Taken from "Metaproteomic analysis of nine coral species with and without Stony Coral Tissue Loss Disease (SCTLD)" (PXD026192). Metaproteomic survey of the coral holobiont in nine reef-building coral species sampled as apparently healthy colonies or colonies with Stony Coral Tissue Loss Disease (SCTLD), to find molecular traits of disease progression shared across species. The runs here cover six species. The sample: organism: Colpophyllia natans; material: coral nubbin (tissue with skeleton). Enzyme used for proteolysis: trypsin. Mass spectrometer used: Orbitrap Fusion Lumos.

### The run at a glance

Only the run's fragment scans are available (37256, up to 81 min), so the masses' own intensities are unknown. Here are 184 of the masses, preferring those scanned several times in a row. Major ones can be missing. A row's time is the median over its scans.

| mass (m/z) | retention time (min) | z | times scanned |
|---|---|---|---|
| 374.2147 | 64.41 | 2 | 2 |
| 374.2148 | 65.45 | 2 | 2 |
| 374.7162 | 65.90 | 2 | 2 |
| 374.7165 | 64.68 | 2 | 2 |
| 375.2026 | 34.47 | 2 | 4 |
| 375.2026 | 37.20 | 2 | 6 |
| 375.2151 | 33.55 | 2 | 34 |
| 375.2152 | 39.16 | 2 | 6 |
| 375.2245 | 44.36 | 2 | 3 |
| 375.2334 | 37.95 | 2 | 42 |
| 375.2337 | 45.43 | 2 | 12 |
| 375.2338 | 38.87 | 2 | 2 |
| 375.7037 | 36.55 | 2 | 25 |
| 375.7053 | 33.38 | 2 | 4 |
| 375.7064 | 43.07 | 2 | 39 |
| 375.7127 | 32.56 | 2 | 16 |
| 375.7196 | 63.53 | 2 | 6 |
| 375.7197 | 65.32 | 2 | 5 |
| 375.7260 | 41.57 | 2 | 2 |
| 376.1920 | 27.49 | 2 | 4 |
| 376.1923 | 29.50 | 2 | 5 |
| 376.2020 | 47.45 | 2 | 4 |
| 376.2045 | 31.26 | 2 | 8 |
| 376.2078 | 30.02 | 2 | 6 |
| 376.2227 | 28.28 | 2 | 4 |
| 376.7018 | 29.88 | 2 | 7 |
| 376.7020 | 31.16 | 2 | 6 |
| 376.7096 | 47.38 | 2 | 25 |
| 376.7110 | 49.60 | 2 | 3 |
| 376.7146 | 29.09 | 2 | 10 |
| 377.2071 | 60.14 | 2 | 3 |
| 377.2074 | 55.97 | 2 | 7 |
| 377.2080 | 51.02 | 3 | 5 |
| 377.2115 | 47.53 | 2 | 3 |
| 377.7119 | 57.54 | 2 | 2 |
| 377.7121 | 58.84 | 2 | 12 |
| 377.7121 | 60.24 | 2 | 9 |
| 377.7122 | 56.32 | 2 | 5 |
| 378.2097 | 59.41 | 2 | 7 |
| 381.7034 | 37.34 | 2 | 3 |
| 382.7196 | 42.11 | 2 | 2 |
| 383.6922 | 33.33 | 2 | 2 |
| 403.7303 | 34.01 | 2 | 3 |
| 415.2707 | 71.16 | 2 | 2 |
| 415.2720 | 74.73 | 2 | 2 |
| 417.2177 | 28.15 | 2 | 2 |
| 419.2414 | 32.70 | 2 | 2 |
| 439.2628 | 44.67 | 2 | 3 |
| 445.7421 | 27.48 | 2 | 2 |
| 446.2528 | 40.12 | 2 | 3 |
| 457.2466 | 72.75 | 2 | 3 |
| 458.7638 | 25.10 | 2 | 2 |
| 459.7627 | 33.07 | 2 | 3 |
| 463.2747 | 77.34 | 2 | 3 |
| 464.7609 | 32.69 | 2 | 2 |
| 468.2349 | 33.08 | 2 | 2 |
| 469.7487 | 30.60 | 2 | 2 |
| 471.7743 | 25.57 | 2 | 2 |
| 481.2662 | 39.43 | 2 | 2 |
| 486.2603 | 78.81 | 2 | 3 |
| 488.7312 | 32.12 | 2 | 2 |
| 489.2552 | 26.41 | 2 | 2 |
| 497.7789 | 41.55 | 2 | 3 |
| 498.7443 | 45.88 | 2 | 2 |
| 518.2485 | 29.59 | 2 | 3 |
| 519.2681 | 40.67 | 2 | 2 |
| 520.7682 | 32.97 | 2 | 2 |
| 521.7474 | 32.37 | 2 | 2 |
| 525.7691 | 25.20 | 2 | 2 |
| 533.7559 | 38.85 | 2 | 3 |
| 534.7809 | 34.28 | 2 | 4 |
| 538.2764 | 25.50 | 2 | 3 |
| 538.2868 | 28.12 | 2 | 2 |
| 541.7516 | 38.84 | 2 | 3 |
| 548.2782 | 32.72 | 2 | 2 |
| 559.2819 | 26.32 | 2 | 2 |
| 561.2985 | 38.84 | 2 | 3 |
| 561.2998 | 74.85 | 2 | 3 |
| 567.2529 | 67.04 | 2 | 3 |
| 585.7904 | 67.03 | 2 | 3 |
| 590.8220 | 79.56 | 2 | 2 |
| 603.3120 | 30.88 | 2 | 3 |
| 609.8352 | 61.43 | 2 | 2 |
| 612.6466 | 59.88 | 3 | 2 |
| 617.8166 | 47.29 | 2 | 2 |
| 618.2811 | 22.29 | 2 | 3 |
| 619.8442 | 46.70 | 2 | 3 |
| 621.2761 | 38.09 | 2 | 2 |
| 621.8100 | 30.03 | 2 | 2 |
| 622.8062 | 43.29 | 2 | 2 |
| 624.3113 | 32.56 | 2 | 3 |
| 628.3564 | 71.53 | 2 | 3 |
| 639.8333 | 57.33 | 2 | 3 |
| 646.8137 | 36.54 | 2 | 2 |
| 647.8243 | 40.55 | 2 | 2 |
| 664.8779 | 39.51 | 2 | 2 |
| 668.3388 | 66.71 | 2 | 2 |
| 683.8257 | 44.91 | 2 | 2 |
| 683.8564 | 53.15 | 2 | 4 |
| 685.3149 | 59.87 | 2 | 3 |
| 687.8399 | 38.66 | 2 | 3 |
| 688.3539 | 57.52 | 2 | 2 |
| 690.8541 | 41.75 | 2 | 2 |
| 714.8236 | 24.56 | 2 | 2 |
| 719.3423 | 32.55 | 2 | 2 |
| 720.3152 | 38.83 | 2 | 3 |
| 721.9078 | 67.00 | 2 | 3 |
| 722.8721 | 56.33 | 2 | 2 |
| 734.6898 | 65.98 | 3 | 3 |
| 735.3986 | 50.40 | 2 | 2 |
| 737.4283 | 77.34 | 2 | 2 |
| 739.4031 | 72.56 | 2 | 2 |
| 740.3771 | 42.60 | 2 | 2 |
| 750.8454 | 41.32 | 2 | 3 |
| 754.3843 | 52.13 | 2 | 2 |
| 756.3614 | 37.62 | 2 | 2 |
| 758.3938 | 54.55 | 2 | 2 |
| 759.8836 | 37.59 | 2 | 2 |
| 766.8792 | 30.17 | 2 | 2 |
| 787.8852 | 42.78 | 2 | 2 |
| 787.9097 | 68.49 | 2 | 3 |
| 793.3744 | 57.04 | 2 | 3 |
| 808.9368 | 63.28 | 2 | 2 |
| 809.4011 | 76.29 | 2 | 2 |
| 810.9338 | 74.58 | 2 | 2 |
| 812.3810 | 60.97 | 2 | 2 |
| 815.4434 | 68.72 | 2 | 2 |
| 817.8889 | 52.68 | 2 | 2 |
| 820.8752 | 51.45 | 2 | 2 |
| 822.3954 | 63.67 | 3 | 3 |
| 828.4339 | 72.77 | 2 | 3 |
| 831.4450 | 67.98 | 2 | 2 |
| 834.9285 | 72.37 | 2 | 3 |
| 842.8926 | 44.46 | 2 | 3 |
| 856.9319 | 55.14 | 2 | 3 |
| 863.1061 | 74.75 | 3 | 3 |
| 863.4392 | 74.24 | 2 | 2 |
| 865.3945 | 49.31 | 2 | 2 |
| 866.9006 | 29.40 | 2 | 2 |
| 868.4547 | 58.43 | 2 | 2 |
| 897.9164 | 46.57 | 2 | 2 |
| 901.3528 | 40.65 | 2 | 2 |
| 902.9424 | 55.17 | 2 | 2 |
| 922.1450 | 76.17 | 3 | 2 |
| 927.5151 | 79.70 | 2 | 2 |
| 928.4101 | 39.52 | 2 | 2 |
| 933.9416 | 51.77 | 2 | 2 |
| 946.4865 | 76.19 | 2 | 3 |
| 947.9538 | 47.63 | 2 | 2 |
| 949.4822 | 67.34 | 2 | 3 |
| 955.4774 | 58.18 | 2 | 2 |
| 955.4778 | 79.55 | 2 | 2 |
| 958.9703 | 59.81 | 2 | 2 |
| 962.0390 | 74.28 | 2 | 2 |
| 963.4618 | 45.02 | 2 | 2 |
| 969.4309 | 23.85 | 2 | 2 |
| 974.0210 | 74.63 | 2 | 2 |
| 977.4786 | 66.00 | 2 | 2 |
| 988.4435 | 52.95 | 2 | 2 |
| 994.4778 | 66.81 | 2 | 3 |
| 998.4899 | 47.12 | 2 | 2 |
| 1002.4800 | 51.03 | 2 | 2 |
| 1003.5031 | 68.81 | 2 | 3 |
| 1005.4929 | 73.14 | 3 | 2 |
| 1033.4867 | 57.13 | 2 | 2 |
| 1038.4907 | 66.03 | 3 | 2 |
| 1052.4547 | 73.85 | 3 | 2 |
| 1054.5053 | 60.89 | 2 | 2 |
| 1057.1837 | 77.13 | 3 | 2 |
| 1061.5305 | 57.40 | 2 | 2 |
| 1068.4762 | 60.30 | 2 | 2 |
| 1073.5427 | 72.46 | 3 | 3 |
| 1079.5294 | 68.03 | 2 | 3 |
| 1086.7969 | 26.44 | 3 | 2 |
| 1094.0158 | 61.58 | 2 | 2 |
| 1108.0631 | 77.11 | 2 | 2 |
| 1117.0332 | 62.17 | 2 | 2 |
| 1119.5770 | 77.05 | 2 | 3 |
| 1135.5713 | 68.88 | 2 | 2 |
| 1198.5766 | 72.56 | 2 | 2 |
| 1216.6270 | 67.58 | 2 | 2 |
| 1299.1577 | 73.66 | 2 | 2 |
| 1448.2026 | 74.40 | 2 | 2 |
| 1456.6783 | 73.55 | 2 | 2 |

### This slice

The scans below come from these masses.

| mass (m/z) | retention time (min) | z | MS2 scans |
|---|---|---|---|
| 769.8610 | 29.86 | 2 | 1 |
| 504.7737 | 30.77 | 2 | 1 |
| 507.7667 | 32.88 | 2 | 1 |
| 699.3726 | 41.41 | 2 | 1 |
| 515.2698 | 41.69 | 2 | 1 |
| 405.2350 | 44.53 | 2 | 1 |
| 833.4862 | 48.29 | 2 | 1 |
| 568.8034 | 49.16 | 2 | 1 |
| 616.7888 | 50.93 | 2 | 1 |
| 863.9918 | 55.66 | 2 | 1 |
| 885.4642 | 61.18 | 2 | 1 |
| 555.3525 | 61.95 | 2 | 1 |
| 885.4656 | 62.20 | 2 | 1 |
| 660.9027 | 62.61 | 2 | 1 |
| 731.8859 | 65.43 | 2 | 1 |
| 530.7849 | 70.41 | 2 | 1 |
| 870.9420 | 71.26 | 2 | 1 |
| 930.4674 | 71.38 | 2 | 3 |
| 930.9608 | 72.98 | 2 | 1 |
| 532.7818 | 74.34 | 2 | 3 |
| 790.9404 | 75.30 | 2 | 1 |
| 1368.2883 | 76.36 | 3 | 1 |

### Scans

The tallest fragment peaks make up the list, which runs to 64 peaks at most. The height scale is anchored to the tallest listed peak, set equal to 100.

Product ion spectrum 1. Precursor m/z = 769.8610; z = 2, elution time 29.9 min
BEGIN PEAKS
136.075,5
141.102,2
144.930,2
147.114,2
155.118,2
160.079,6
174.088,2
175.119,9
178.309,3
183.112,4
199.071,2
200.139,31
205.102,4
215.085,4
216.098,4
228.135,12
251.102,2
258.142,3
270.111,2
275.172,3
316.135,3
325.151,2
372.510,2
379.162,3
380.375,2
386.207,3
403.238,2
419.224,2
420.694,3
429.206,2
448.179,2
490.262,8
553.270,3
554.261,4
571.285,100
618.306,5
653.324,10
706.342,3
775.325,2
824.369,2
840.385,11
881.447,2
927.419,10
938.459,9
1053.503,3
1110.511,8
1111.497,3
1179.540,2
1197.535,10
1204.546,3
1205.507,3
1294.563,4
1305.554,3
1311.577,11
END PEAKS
Fragment ions: y_1 at 147.114; y_2 at 275.172; y_4 at 490.262; y_5 at 653.324; y_7 at 881.447; y_8 at 938.459; y_9 at 1053.503; y_10 at 1110.511; y_11 at 1197.535; y_12 at 1311.577; b_2 at 228.135; b_4 at 429.206; y_2-17 at 258.142; y_3-17 at 386.207; y_11-18 at 1179.540; y_12-17 at 1294.563; b_3-17 at 325.151; a_2 at 200.139; int(YSQ) at 379.162; Imm-Y at 136.075
Peptide matches:
1. NINSGDGIDYSQQK [99%]

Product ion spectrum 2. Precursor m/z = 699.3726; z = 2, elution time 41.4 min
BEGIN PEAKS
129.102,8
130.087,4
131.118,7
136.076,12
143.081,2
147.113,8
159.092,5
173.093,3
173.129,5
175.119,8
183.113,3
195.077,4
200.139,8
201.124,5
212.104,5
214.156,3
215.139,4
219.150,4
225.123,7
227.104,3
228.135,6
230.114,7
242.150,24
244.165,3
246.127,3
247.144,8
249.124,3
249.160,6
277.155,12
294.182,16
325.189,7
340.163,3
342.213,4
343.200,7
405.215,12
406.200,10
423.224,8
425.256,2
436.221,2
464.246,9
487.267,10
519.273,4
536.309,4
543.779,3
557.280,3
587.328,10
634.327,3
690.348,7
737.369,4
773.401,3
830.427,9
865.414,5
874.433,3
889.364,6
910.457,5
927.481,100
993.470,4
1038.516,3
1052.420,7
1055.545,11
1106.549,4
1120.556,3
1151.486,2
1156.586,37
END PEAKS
Fragment ions: y_1 at 175.119; y_5 at 587.328; y_6 at 773.401; y_7 at 830.427; y_8 at 927.481; y_8^2 at 464.246; y_9 at 1055.545; y_10 at 1156.586; b_2 at 242.150; b_3 at 343.200; y_8-17 at 910.457; y_9-17 at 1038.516; b_2-17 at 225.123; b_3-18 at 325.189; b_8-17 at 865.414; a_2 at 214.156; int(NL-28) at 200.139; int(QT-18) at 212.104; int(NL) at 228.135; int(QT) at 230.114; Imm-W at 159.092
Peptide matches:
1. IQTQPGWANNLR [99%]

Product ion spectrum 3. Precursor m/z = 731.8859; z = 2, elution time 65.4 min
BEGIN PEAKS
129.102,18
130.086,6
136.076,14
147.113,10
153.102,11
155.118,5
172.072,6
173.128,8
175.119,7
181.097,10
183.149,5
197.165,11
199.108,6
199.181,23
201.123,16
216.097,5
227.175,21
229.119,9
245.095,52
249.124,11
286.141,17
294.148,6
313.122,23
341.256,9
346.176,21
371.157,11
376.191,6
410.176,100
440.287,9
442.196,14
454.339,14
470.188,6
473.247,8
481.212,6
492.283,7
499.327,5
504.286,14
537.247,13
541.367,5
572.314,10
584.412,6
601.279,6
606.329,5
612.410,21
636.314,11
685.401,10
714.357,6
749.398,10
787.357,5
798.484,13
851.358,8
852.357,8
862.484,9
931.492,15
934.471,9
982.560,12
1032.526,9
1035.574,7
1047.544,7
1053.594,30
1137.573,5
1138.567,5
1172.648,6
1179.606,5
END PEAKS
Fragment ions: y_2 at 313.122; y_3 at 410.176; y_4 at 481.212; y_8 at 851.358; b_3 at 341.256; b_4 at 454.339; b_5 at 541.367; b_6 at 612.410; b_10 at 982.560; b_11 at 1053.594; y_2-64 at 249.124; y_3-64 at 346.176; y_8-64 at 787.357; b_11-18 at 1035.574; a_6 at 584.412; int(PSAD) at 371.157; int(PSADA) at 442.196; y_8 13C at 852.357
Peptide matches:
1. KVIISAPSADAPM[Oxidation]F [99%]

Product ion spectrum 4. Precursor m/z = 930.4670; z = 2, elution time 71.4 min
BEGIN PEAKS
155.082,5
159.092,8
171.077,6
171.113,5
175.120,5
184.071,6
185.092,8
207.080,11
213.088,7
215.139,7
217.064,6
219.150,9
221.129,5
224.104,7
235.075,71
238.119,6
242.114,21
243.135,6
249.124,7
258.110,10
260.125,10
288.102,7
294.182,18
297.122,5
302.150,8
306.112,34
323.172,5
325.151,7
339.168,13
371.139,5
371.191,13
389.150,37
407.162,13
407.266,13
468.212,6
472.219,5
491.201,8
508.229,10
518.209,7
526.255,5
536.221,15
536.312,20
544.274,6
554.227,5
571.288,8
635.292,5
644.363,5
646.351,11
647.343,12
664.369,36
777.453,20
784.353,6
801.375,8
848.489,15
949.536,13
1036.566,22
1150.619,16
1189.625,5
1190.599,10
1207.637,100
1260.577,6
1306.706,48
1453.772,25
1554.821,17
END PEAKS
Fragment ions: y_2 at 294.182; y_3 at 407.266; y_4 at 536.312; y_5 at 664.369; y_6 at 777.453; y_7 at 848.489; y_8 at 949.536; y_9 at 1036.566; y_10 at 1150.619; y_11 at 1207.637; y_12 at 1306.706; y_13 at 1453.772; y_14 at 1554.821; b_2 at 235.075; b_3 at 306.112; b_4 at 407.162; b_5 at 554.227; y_5-17 at 647.343; y_11-18 at 1189.625; y_11-17 at 1190.599; b_2-64 at 171.077; b_2-18 at 217.064; b_3-64 at 242.114; b_3-18 at 288.102; b_4-18 at 389.150; b_5-18 at 536.221; b_6-18 at 635.292; a_2 at 207.080; int(EL-28) at 215.139; int(TF-28) at 221.129; int(EL) at 243.135; int(TF) at 249.124; int(QE) at 258.110; int(SAT) at 260.125; int(IQE) at 371.191
Peptide matches:
1. M[Oxidation]SATFVGNSTAIQELFK [99%]

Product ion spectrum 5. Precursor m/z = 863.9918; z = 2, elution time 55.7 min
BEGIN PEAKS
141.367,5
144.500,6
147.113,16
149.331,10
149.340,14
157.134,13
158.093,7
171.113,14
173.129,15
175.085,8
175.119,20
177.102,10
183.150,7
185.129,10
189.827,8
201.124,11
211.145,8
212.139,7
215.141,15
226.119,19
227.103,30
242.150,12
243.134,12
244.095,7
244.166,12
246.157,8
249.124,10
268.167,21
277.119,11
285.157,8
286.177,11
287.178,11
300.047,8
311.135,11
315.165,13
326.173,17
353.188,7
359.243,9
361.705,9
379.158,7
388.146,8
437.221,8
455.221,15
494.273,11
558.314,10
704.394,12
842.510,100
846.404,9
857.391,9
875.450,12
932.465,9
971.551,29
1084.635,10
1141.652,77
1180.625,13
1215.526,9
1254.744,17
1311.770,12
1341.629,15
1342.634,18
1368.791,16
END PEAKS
Fragment ions: y_1 at 175.119; y_8 at 842.510; y_9 at 971.551; y_10 at 1084.635; y_11 at 1141.652; y_12 at 1254.744; y_13 at 1311.770; y_14 at 1368.791; b_2 at 171.113; y_1-17 at 158.093; b_6-18 at 455.221; a_3 at 244.166; int(GGLG) at 285.157; int(SGGL) at 315.165
Peptide matches:
1. IGTSGGLGLEPGTVVITR [99%]

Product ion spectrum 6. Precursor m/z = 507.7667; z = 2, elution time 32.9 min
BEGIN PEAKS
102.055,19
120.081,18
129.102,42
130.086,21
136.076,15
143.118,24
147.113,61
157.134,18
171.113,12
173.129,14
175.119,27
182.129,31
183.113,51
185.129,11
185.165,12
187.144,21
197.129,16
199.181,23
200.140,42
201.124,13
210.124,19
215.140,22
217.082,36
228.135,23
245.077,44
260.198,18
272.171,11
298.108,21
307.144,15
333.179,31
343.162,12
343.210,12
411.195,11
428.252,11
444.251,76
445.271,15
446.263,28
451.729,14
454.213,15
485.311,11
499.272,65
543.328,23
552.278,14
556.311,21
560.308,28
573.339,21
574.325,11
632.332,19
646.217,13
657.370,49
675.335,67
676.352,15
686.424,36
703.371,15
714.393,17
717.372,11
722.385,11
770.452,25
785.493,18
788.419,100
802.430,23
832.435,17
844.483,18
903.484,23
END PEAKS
Fragment ions: y_1 at 175.119; y_2 at 272.171; y_3 at 343.210; y_4 at 444.251; y_5 at 543.328; y_6 at 657.370; y_7 at 770.452; b_2 at 245.077; a_2 at 217.082; Imm-E at 102.055
Peptide matches:
1. DELNVTAPR [99%]

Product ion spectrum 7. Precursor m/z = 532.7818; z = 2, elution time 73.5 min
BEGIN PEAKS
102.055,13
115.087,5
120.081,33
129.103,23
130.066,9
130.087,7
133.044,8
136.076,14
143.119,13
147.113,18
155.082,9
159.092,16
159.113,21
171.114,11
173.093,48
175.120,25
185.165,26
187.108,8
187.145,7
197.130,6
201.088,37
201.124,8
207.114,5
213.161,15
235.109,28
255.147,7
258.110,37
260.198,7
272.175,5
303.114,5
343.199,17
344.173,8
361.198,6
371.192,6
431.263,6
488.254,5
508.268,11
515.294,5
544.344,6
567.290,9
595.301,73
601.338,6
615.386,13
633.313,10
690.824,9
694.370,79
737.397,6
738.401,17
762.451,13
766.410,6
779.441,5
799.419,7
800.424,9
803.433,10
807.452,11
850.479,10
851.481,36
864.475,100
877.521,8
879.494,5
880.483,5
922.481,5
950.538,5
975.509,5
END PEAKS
Fragment ions: y_1 at 175.120; y_2 at 361.198; y_3 at 508.268; y_4 at 595.301; y_6 at 807.452; y_7 at 864.475; b_2 at 201.088; b_3 at 258.110; y_2-17 at 344.173; y_8-18 at 975.509; y_8-18^2 at 488.254; a_2 at 173.093; int(VL-28) at 185.165; int(LS) at 201.124; int(SF-28) at 207.114; int(VL) at 213.161; int(SF) at 235.109; Imm-E at 102.055; Imm-F at 120.081; Imm-W at 159.092
Peptide matches:
1. AEGVLSFWR [70%]
2. AEGLVSFWR [30%]

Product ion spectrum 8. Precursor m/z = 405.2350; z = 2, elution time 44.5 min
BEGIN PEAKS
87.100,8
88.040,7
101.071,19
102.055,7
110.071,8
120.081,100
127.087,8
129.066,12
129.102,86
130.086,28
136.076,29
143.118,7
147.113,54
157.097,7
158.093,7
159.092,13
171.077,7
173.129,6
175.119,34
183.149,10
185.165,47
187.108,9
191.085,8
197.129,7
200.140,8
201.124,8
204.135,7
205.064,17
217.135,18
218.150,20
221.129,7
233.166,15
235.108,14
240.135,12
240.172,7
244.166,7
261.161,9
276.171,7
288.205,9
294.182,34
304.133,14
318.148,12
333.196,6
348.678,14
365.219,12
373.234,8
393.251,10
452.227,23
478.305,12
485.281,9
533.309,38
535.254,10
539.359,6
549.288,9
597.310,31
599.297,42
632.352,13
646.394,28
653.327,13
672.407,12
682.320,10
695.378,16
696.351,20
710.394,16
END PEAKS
Fragment ions: none
Peptide matches: none found

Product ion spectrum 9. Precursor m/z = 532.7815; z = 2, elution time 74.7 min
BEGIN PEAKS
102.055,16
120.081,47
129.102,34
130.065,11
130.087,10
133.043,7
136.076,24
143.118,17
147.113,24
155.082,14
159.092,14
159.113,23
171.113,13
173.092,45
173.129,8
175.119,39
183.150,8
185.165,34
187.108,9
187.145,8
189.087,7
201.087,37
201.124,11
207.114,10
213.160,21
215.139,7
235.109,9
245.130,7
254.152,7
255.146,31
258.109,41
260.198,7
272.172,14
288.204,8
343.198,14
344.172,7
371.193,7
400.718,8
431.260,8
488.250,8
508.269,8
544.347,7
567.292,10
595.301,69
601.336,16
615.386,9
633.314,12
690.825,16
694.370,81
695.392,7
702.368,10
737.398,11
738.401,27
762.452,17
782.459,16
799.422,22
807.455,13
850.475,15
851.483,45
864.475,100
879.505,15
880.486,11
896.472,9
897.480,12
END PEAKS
Fragment ions: y_1 at 175.119; y_3 at 508.269; y_4 at 595.301; y_6 at 807.455; y_7 at 864.475; b_2 at 201.087; b_3 at 258.109; y_2-17 at 344.172; a_2 at 173.092; Imm-E at 102.055; Imm-F at 120.081; Imm-W at 159.092
Peptide matches:
1. AEGVLSFWR [60%]
2. AEGLVSFWR [35%]

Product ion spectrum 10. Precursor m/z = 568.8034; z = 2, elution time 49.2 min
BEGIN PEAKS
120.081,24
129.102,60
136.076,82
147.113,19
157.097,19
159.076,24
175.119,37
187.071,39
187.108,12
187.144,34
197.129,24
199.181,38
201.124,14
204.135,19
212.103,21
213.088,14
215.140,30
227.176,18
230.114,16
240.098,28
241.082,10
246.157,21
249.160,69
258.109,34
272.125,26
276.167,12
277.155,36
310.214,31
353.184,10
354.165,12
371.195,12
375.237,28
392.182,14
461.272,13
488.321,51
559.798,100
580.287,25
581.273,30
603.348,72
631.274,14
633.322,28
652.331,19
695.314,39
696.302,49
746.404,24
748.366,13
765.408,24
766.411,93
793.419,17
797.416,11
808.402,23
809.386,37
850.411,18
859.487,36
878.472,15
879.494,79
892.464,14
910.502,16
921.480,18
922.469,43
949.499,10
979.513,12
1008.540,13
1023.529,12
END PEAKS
Fragment ions: y_1 at 175.119; y_2 at 276.167; y_3 at 375.237; y_4 at 488.321; y_5 at 603.348; y_6 at 766.411; y_7 at 879.494; y_8 at 1008.540; b_2 at 258.109; b_3 at 371.195; b_2-18 at 240.098; b_2-17 at 241.082; b_3-18 at 353.184; b_3-17 at 354.165; b_5-18 at 631.274; a_2 at 230.114; parent-18^2 at 559.798; int(LYD) at 392.182; Imm-Y at 136.076
Peptide matches:
1. QELYDIVTR [99%]

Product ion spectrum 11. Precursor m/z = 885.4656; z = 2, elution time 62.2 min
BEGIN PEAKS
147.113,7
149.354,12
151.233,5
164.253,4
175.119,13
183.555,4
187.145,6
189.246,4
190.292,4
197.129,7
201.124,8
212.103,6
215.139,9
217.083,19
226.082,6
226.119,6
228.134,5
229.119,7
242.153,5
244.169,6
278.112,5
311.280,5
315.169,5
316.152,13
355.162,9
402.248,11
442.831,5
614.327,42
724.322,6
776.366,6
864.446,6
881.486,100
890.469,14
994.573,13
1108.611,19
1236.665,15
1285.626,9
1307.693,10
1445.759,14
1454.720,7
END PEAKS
Fragment ions: y_1 at 175.119; y_3 at 402.248; y_5 at 614.327; y_8 at 881.486; y_9 at 994.573; y_10 at 1108.611; y_11 at 1236.665; y_12 at 1307.693; b_2 at 217.083; b_3 at 316.152; b_7 at 776.366; y_8-17 at 864.446; int(EV-28) at 201.124; int(NL) at 228.134; int(EV) at 229.119
Peptide matches:
1. SEVFAQNLPGLPDNIR [99%]

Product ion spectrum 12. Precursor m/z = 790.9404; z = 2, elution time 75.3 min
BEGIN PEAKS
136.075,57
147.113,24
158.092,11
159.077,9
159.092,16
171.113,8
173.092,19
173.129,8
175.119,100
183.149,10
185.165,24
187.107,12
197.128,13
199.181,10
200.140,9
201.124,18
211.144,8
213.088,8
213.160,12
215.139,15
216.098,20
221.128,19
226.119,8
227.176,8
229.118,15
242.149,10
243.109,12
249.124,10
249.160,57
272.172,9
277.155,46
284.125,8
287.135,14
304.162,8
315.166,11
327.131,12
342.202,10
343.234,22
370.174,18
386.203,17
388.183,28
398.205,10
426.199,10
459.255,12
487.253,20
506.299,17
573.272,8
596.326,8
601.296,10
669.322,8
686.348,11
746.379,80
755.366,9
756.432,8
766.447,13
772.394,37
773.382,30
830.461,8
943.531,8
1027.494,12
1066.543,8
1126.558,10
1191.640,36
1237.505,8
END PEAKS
Fragment ions: y_1 at 147.113; y_3 at 343.234; y_4 at 506.299; y_6 at 766.447; y_10 at 1191.640; y_10^2 at 596.326; b_2 at 277.155; a_2 at 249.160; int(PDN) at 327.131; int(PDNV) at 426.199; int(PDNVFL) at 686.348; Imm-Y at 136.075
Peptide matches:
1. YLIPDNVFLYPVK [99%]

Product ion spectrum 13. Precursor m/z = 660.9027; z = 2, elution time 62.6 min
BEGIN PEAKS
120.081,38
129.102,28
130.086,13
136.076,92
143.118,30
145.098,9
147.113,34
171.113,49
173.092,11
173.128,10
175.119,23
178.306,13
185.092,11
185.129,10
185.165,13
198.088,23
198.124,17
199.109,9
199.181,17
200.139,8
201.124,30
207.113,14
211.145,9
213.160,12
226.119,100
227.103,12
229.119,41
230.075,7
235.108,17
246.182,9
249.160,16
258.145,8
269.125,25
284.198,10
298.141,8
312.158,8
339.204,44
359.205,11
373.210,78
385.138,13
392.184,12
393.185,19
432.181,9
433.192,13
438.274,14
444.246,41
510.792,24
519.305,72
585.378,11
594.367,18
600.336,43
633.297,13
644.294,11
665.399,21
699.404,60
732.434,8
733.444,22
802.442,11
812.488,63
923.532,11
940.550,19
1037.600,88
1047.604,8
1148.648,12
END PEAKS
Fragment ions: y_1 at 147.113; y_3 at 373.210; y_4 at 444.246; y_6 at 600.336; y_7 at 699.404; y_8 at 812.488; y_9 at 940.550; y_10 at 1037.600; y_10^2 at 519.305; b_2 at 171.113; b_3 at 284.198; y_1-18 at 129.102; y_1-17 at 130.086; y_2-18 at 258.145; y_10-17^2 at 510.792; a_2 at 143.118; int(LV-28) at 185.165; int(PQ-28) at 198.124; int(PE-28) at 199.109; int(LP) at 211.145; int(LV) at 213.160; int(PQ) at 226.119; int(PE) at 227.103; int(APE) at 298.141; int(LPQ) at 339.204; int(PQLV) at 438.274
Peptide matches:
1. GLLPQLVGVAPEK [99%]

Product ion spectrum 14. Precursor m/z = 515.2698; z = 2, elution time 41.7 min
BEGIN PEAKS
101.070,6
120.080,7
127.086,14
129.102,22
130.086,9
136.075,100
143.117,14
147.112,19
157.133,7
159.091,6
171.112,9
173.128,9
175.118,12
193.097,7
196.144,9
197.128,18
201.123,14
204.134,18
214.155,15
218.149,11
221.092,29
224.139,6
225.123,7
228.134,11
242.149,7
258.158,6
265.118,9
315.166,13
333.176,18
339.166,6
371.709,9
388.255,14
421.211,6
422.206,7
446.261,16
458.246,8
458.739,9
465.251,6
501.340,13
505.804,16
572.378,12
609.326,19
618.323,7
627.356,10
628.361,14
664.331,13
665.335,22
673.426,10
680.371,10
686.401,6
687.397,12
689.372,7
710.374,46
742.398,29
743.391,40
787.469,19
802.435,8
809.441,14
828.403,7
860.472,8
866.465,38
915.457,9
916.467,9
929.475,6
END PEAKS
Fragment ions: y_1 at 147.112; y_2 at 204.134; y_3 at 333.176; y_4 at 446.261; y_5 at 609.326; y_6 at 710.374; y_7 at 809.441; y_8 at 866.465; b_2 at 221.092; b_4 at 421.211; y_1-18 at 129.102; y_1-17 at 130.086; y_3-18 at 315.166; a_2 at 193.097; Imm-Y at 136.075
Peptide matches:
1. YGVTYLEGK [99%]

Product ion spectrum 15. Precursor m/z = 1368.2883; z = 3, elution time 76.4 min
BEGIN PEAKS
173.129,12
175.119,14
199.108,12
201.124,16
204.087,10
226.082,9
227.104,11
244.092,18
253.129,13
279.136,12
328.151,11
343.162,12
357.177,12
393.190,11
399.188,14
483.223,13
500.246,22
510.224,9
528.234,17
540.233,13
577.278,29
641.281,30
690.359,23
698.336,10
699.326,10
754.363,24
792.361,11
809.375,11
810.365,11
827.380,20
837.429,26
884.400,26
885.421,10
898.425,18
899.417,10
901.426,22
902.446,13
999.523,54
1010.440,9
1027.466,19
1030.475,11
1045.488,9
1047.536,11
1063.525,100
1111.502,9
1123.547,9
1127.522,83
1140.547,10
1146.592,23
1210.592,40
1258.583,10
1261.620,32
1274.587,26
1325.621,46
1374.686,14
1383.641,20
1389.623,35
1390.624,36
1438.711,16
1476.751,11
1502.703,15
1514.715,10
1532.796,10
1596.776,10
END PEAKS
Fragment ions: y_1 at 175.119; y_3 at 393.190; y_4 at 540.233; y_5 at 641.281; y_6 at 754.363; y_7 at 901.426; y_8 at 1030.475; y_9 at 1127.522; y_10 at 1274.587; y_11 at 1389.623; b_2 at 201.124; b_5 at 500.246; b_7 at 698.336; b_8 at 827.380; b_9 at 898.425; b_10 at 1027.466; b_11 at 1140.547; b_13 at 1325.621; y_5-64 at 577.278; y_6-64 at 690.359; y_7-64 at 837.429; y_7-17 at 884.400; y_9-64 at 1063.525; y_10-64 at 1210.592; b_5-17 at 483.223; b_8-18 at 809.375; b_8-17 at 810.365; b_10-17 at 1010.440; b_11-17 at 1123.547; a_2 at 173.129; int(PT) at 199.108; int(NE-18) at 226.082; int(PE) at 227.104; int(NE) at 244.092; int(PTE) at 328.151; int(VNE) at 343.162; int(NEI) at 357.177; int(PTEA) at 399.188; y_11 13C at 1390.624
Peptide matches:
1. SLGQNPTEAELQGM[Oxidation]VNEIDKDGNGTVDFPEFLTM[Oxidation]MSR [85%]

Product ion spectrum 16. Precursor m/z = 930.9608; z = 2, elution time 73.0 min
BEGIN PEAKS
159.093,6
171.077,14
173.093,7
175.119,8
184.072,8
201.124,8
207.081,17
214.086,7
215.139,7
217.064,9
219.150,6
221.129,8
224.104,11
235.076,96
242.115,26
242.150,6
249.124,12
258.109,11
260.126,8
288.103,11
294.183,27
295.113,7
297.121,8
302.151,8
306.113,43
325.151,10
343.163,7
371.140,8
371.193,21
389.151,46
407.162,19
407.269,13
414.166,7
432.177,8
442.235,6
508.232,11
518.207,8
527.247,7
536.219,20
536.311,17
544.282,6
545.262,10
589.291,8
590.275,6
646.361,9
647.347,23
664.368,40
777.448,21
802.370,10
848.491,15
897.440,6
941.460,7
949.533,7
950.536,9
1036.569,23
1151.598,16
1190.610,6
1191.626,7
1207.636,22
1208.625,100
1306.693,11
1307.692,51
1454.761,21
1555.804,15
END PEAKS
Compared with scan 4, the neutral mass is about 0.99 Da heavier. Recurring here: that scan's y_2, y_3, y_4, y_5, y_6, y_7, y_8 and y_9. Shifted by that mass: that scan's y_10 to 1151.598, y_11 to 1208.625, y_12 to 1307.692, y_13 to 1454.761, y_14 to 1555.804.
Fragment ions: y_2 at 294.183; y_3 at 407.269; y_4 at 536.311; y_5 at 664.368; y_6 at 777.448; y_7 at 848.491; y_8 at 949.533; y_9 at 1036.569; y_10 at 1151.598; y_11 at 1208.625; y_12 at 1307.692; y_13 at 1454.761; y_14 at 1555.804; b_2 at 235.076; b_3 at 306.113; b_4 at 407.162; y_5-18 at 646.361; y_5-17 at 647.347; y_11-18 at 1190.610; b_2-64 at 171.077; b_2-18 at 217.064; b_3-64 at 242.115; b_3-18 at 288.103; b_4-64 at 343.163; b_4-18 at 389.151; b_5-18 at 536.219; a_2 at 207.081; int(AT) at 173.093; int(TF-28) at 221.129; int(IQ) at 242.150; int(TF) at 249.124; int(QE) at 258.109; int(SAT) at 260.126; int(IQE) at 371.193
Peptide matches:
1. M[Oxidation]SATFVGN[Deamidated]STAIQELFK [99%]

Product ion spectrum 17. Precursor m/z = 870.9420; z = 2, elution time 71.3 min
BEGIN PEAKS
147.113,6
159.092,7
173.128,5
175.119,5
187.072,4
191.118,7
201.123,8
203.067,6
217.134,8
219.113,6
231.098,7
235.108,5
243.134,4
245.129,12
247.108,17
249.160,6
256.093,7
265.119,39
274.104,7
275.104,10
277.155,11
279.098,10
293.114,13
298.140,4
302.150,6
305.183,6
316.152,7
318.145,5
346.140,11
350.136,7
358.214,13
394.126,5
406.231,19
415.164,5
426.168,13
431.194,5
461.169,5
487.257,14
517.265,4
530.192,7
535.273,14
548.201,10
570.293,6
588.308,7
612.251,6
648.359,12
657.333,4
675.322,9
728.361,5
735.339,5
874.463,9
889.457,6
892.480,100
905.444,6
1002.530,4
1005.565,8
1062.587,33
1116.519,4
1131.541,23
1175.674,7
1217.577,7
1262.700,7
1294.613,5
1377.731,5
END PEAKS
Fragment ions: y_1 at 147.113; y_3 at 305.183; y_4 at 406.231; y_5 at 535.273; y_6 at 648.359; y_8 at 892.480; y_9 at 1005.565; y_10 at 1062.587; y_11 at 1175.674; y_12 at 1262.700; y_13 at 1377.731; b_2 at 293.114; y_2-17 at 201.123; y_5-18 at 517.265; y_8-18 at 874.463; b_2-18 at 275.104; b_3-18 at 346.140; b_4-18 at 461.169; b_5-18 at 548.201; a_2 at 265.119; int(AD) at 187.072; int(DS) at 203.067; int(PF-28) at 217.134; int(ET) at 231.098; int(YA) at 235.108; int(LE) at 243.134; int(PF) at 245.129; int(ADS-18) at 256.093; int(ADS) at 274.104; int(DSL-18) at 298.140; int(DSL) at 316.152; int(YAD) at 350.136; int(IPF) at 358.214; int(PFLE) at 487.257; int(PFLET) at 588.308
Peptide matches:
1. EYADSLGIPFLETSAK [99%]

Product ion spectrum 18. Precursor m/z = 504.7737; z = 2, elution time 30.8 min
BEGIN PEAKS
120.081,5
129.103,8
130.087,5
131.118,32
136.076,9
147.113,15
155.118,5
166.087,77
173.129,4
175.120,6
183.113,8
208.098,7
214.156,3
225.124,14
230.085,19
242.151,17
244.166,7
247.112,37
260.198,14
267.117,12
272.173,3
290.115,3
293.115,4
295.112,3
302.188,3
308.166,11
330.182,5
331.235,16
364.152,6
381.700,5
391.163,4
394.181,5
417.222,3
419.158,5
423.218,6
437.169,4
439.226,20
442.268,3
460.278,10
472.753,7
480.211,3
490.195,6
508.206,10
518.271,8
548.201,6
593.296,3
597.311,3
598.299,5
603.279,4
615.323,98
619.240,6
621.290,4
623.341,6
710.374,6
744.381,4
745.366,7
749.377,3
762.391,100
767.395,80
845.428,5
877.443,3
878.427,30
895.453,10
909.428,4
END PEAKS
Fragment ions: y_1 at 147.113; y_2 at 260.198; y_3 at 331.235; y_4 at 460.278; y_5 at 623.341; y_6 at 710.374; y_7 at 767.395; y_8 at 895.453; b_2 at 242.151; y_1-18 at 129.103; y_1-17 at 130.087; y_4-18 at 442.268; y_8-18 at 877.443; y_8-17 at 878.427; y_8-18^2 at 439.226; b_2-17 at 225.124; a_2 at 214.156; int(YEA) at 364.152; int(GSYE) at 437.169; Imm-Y at 136.076
Peptide matches:
1. LQGSYEALK [99%]

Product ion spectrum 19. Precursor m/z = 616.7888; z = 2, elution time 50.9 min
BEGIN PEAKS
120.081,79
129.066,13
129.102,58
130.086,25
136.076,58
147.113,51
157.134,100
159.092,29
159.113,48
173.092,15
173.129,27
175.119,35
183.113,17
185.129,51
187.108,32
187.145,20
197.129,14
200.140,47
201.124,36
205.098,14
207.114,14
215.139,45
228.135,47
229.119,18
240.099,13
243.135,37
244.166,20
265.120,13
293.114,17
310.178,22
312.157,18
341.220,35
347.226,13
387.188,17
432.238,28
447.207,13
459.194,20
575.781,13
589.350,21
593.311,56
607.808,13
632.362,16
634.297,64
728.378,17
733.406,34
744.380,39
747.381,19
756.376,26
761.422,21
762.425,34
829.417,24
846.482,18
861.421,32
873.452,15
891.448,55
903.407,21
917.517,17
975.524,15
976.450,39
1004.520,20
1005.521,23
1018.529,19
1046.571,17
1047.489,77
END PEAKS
Fragment ions: y_1 at 147.113; y_2 at 310.178; y_4 at 593.311; y_5 at 756.376; y_6 at 903.407; y_1-18 at 129.102; y_1-17 at 130.086; b_3-18 at 312.157; b_4-18 at 459.194; Imm-Y at 136.076; Imm-W at 159.092
Peptide matches:
1. ESIM[Oxidation]YPWYK [99%]

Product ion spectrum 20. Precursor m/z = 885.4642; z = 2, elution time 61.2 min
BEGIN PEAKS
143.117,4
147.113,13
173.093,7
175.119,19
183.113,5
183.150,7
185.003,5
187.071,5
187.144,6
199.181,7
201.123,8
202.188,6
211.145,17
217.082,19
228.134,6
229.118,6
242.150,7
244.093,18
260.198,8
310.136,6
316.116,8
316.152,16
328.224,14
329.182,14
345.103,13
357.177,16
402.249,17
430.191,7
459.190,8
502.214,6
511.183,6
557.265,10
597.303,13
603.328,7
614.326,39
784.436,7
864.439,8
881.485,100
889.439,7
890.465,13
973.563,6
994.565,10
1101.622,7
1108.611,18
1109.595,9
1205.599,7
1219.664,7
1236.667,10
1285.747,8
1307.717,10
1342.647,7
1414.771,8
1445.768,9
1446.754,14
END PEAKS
The same precursor as scan 11. Recurring here: scan 11's y_1, y_3, y_5, y_8, y_9, y_10, y_11 and y_12.
Fragment ions: y_1 at 175.119; y_3 at 402.249; y_5 at 614.326; y_7 at 784.436; y_8 at 881.485; y_9 at 994.565; y_10 at 1108.611; y_11 at 1236.667; y_12 at 1307.717; b_2 at 217.082; b_3 at 316.152; b_8 at 889.439; y_5-17 at 597.303; y_11-17 at 1219.664; int(LP-28) at 183.150; int(EV-28) at 201.123; int(LP) at 211.145; int(NL) at 228.134; int(EV) at 229.118
Peptide matches:
1. SEVFAQNLPGLPDNIR [99%]

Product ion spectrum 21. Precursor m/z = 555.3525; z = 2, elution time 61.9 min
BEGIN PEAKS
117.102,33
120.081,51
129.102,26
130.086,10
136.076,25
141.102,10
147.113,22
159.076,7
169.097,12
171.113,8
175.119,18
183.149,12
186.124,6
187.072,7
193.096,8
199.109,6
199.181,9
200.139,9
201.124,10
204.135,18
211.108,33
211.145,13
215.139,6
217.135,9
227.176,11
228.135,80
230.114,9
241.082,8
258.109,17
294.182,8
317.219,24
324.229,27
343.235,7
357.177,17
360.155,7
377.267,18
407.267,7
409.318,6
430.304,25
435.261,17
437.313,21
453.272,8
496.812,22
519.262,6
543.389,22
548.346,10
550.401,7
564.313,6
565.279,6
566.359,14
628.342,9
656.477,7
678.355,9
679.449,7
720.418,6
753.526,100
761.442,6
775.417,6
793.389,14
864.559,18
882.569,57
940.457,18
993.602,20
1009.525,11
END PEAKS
Fragment ions: y_1 at 147.113; y_2 at 204.135; y_3 at 317.219; y_4 at 430.304; y_5 at 543.389; y_6 at 656.477; y_7 at 753.526; y_7^2 at 377.267; y_8 at 882.569; b_2 at 228.135; b_3 at 357.177; y_1-18 at 129.102; y_1-17 at 130.086; y_2-18 at 186.124; y_8-18 at 864.559; y_9-17 at 993.602; y_9-18^2 at 496.812; b_2-17 at 211.108; a_2 at 200.139; int(LG) at 171.113; int(PI-28) at 183.149; int(IL-28) at 199.181; int(PI) at 211.145; int(IL) at 227.176; int(QE-28) at 230.114; int(QE) at 258.109; int(PIL) at 324.229; int(PILL) at 437.313; int(EPIL) at 453.272; int(PILLL) at 550.401
Peptide matches:
1. VQEPILLLGK [99%]

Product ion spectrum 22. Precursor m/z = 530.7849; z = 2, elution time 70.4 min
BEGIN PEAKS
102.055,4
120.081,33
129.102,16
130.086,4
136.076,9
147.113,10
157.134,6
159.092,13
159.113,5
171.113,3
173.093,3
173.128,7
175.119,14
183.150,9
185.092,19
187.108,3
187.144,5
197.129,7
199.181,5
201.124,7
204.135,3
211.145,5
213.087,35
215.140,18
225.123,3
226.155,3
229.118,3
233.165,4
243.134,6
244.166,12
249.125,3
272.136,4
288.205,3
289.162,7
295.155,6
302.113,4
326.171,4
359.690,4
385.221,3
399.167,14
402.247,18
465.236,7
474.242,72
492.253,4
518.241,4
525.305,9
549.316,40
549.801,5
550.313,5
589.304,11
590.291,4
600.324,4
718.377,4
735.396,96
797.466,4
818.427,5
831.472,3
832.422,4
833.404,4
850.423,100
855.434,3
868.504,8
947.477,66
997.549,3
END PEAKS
Fragment ions: y_1 at 175.119; y_2 at 289.162; y_3 at 402.247; y_4 at 549.316; y_5 at 735.396; y_6 at 850.423; y_7 at 947.477; y_7^2 at 474.242; b_2 at 211.145; b_3 at 326.171; y_2-17 at 272.136; y_3-17 at 385.221; y_5-17^2 at 359.690; y_6-17 at 833.404; y_7-18^2 at 465.236; a_2 at 183.150; int(PD-28) at 185.092; int(PD) at 213.087; int(DW) at 302.113; int(PDW) at 399.167; Imm-F at 120.081; Imm-W at 159.092
Peptide matches:
1. IPDWFLNR [99%]

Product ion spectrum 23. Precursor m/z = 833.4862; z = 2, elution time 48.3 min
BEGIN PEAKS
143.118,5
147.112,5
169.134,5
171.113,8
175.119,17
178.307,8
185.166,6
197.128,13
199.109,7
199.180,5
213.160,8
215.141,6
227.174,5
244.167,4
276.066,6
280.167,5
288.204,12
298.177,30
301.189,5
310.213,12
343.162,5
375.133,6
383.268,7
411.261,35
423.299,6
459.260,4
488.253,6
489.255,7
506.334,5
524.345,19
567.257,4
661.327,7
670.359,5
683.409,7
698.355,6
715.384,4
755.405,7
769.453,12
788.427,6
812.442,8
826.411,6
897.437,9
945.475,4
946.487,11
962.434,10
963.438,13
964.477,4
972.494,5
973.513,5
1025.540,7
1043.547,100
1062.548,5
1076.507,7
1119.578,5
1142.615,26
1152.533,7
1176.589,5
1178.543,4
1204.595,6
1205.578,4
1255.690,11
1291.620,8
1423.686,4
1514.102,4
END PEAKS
Fragment ions: y_1 at 147.112; y_8 at 788.427; y_10 at 946.487; y_11 at 1043.547; y_12 at 1142.615; y_13 at 1255.690; b_2 at 199.109; b_3 at 298.177; b_4 at 411.261; b_5 at 524.345; y_11-18 at 1025.540; b_3-18 at 280.167; b_5-18 at 506.334; a_2 at 171.113; a_4 at 383.268; int(PV-28) at 169.134; int(VI-28) at 185.166; int(PV) at 197.128; int(II-28) at 199.180; int(VI) at 213.160; int(II) at 227.174; int(PVI) at 310.213; int(PVII) at 423.299
Peptide matches:
1. TPVIIVPGTGGSQLQAK [99%]

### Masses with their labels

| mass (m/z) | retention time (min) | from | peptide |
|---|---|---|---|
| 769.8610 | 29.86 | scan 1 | NINSGDGIDYSQQK |
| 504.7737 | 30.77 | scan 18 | LQGSYEALK |
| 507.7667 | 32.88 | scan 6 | DELNVTAPR |
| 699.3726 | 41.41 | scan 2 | IQTQPGWANNLR |
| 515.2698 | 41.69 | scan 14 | YGVTYLEGK |
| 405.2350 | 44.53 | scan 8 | not assigned |
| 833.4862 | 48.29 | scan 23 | TPVIIVPGTGGSQLQAK |
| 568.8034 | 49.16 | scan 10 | QELYDIVTR |
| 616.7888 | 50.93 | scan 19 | ESIM[Oxidation]YPWYK |
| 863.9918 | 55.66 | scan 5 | IGTSGGLGLEPGTVVITR |
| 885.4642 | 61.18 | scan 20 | SEVFAQNLPGLPDNIR |
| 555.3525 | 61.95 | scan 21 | VQEPILLLGK |
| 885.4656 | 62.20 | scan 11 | SEVFAQNLPGLPDNIR |
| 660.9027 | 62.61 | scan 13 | GLLPQLVGVAPEK |
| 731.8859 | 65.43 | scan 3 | KVIISAPSADAPM[Oxidation]F |
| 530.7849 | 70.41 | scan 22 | IPDWFLNR |
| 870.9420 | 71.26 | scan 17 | EYADSLGIPFLETSAK |
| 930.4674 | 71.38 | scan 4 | M[Oxidation]SATFVGNSTAIQELFK |
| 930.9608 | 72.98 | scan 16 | M[Oxidation]SATFVGN[Deamidated]STAIQELFK |
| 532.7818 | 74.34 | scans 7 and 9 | AEGVLSFWR (uncertain) |
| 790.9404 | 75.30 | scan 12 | YLIPDNVFLYPVK |
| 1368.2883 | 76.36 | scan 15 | SLGQNPTEAELQGM[Oxidation]VNEIDKDGNGTVDFPEFLTM[Oxidation]MSR |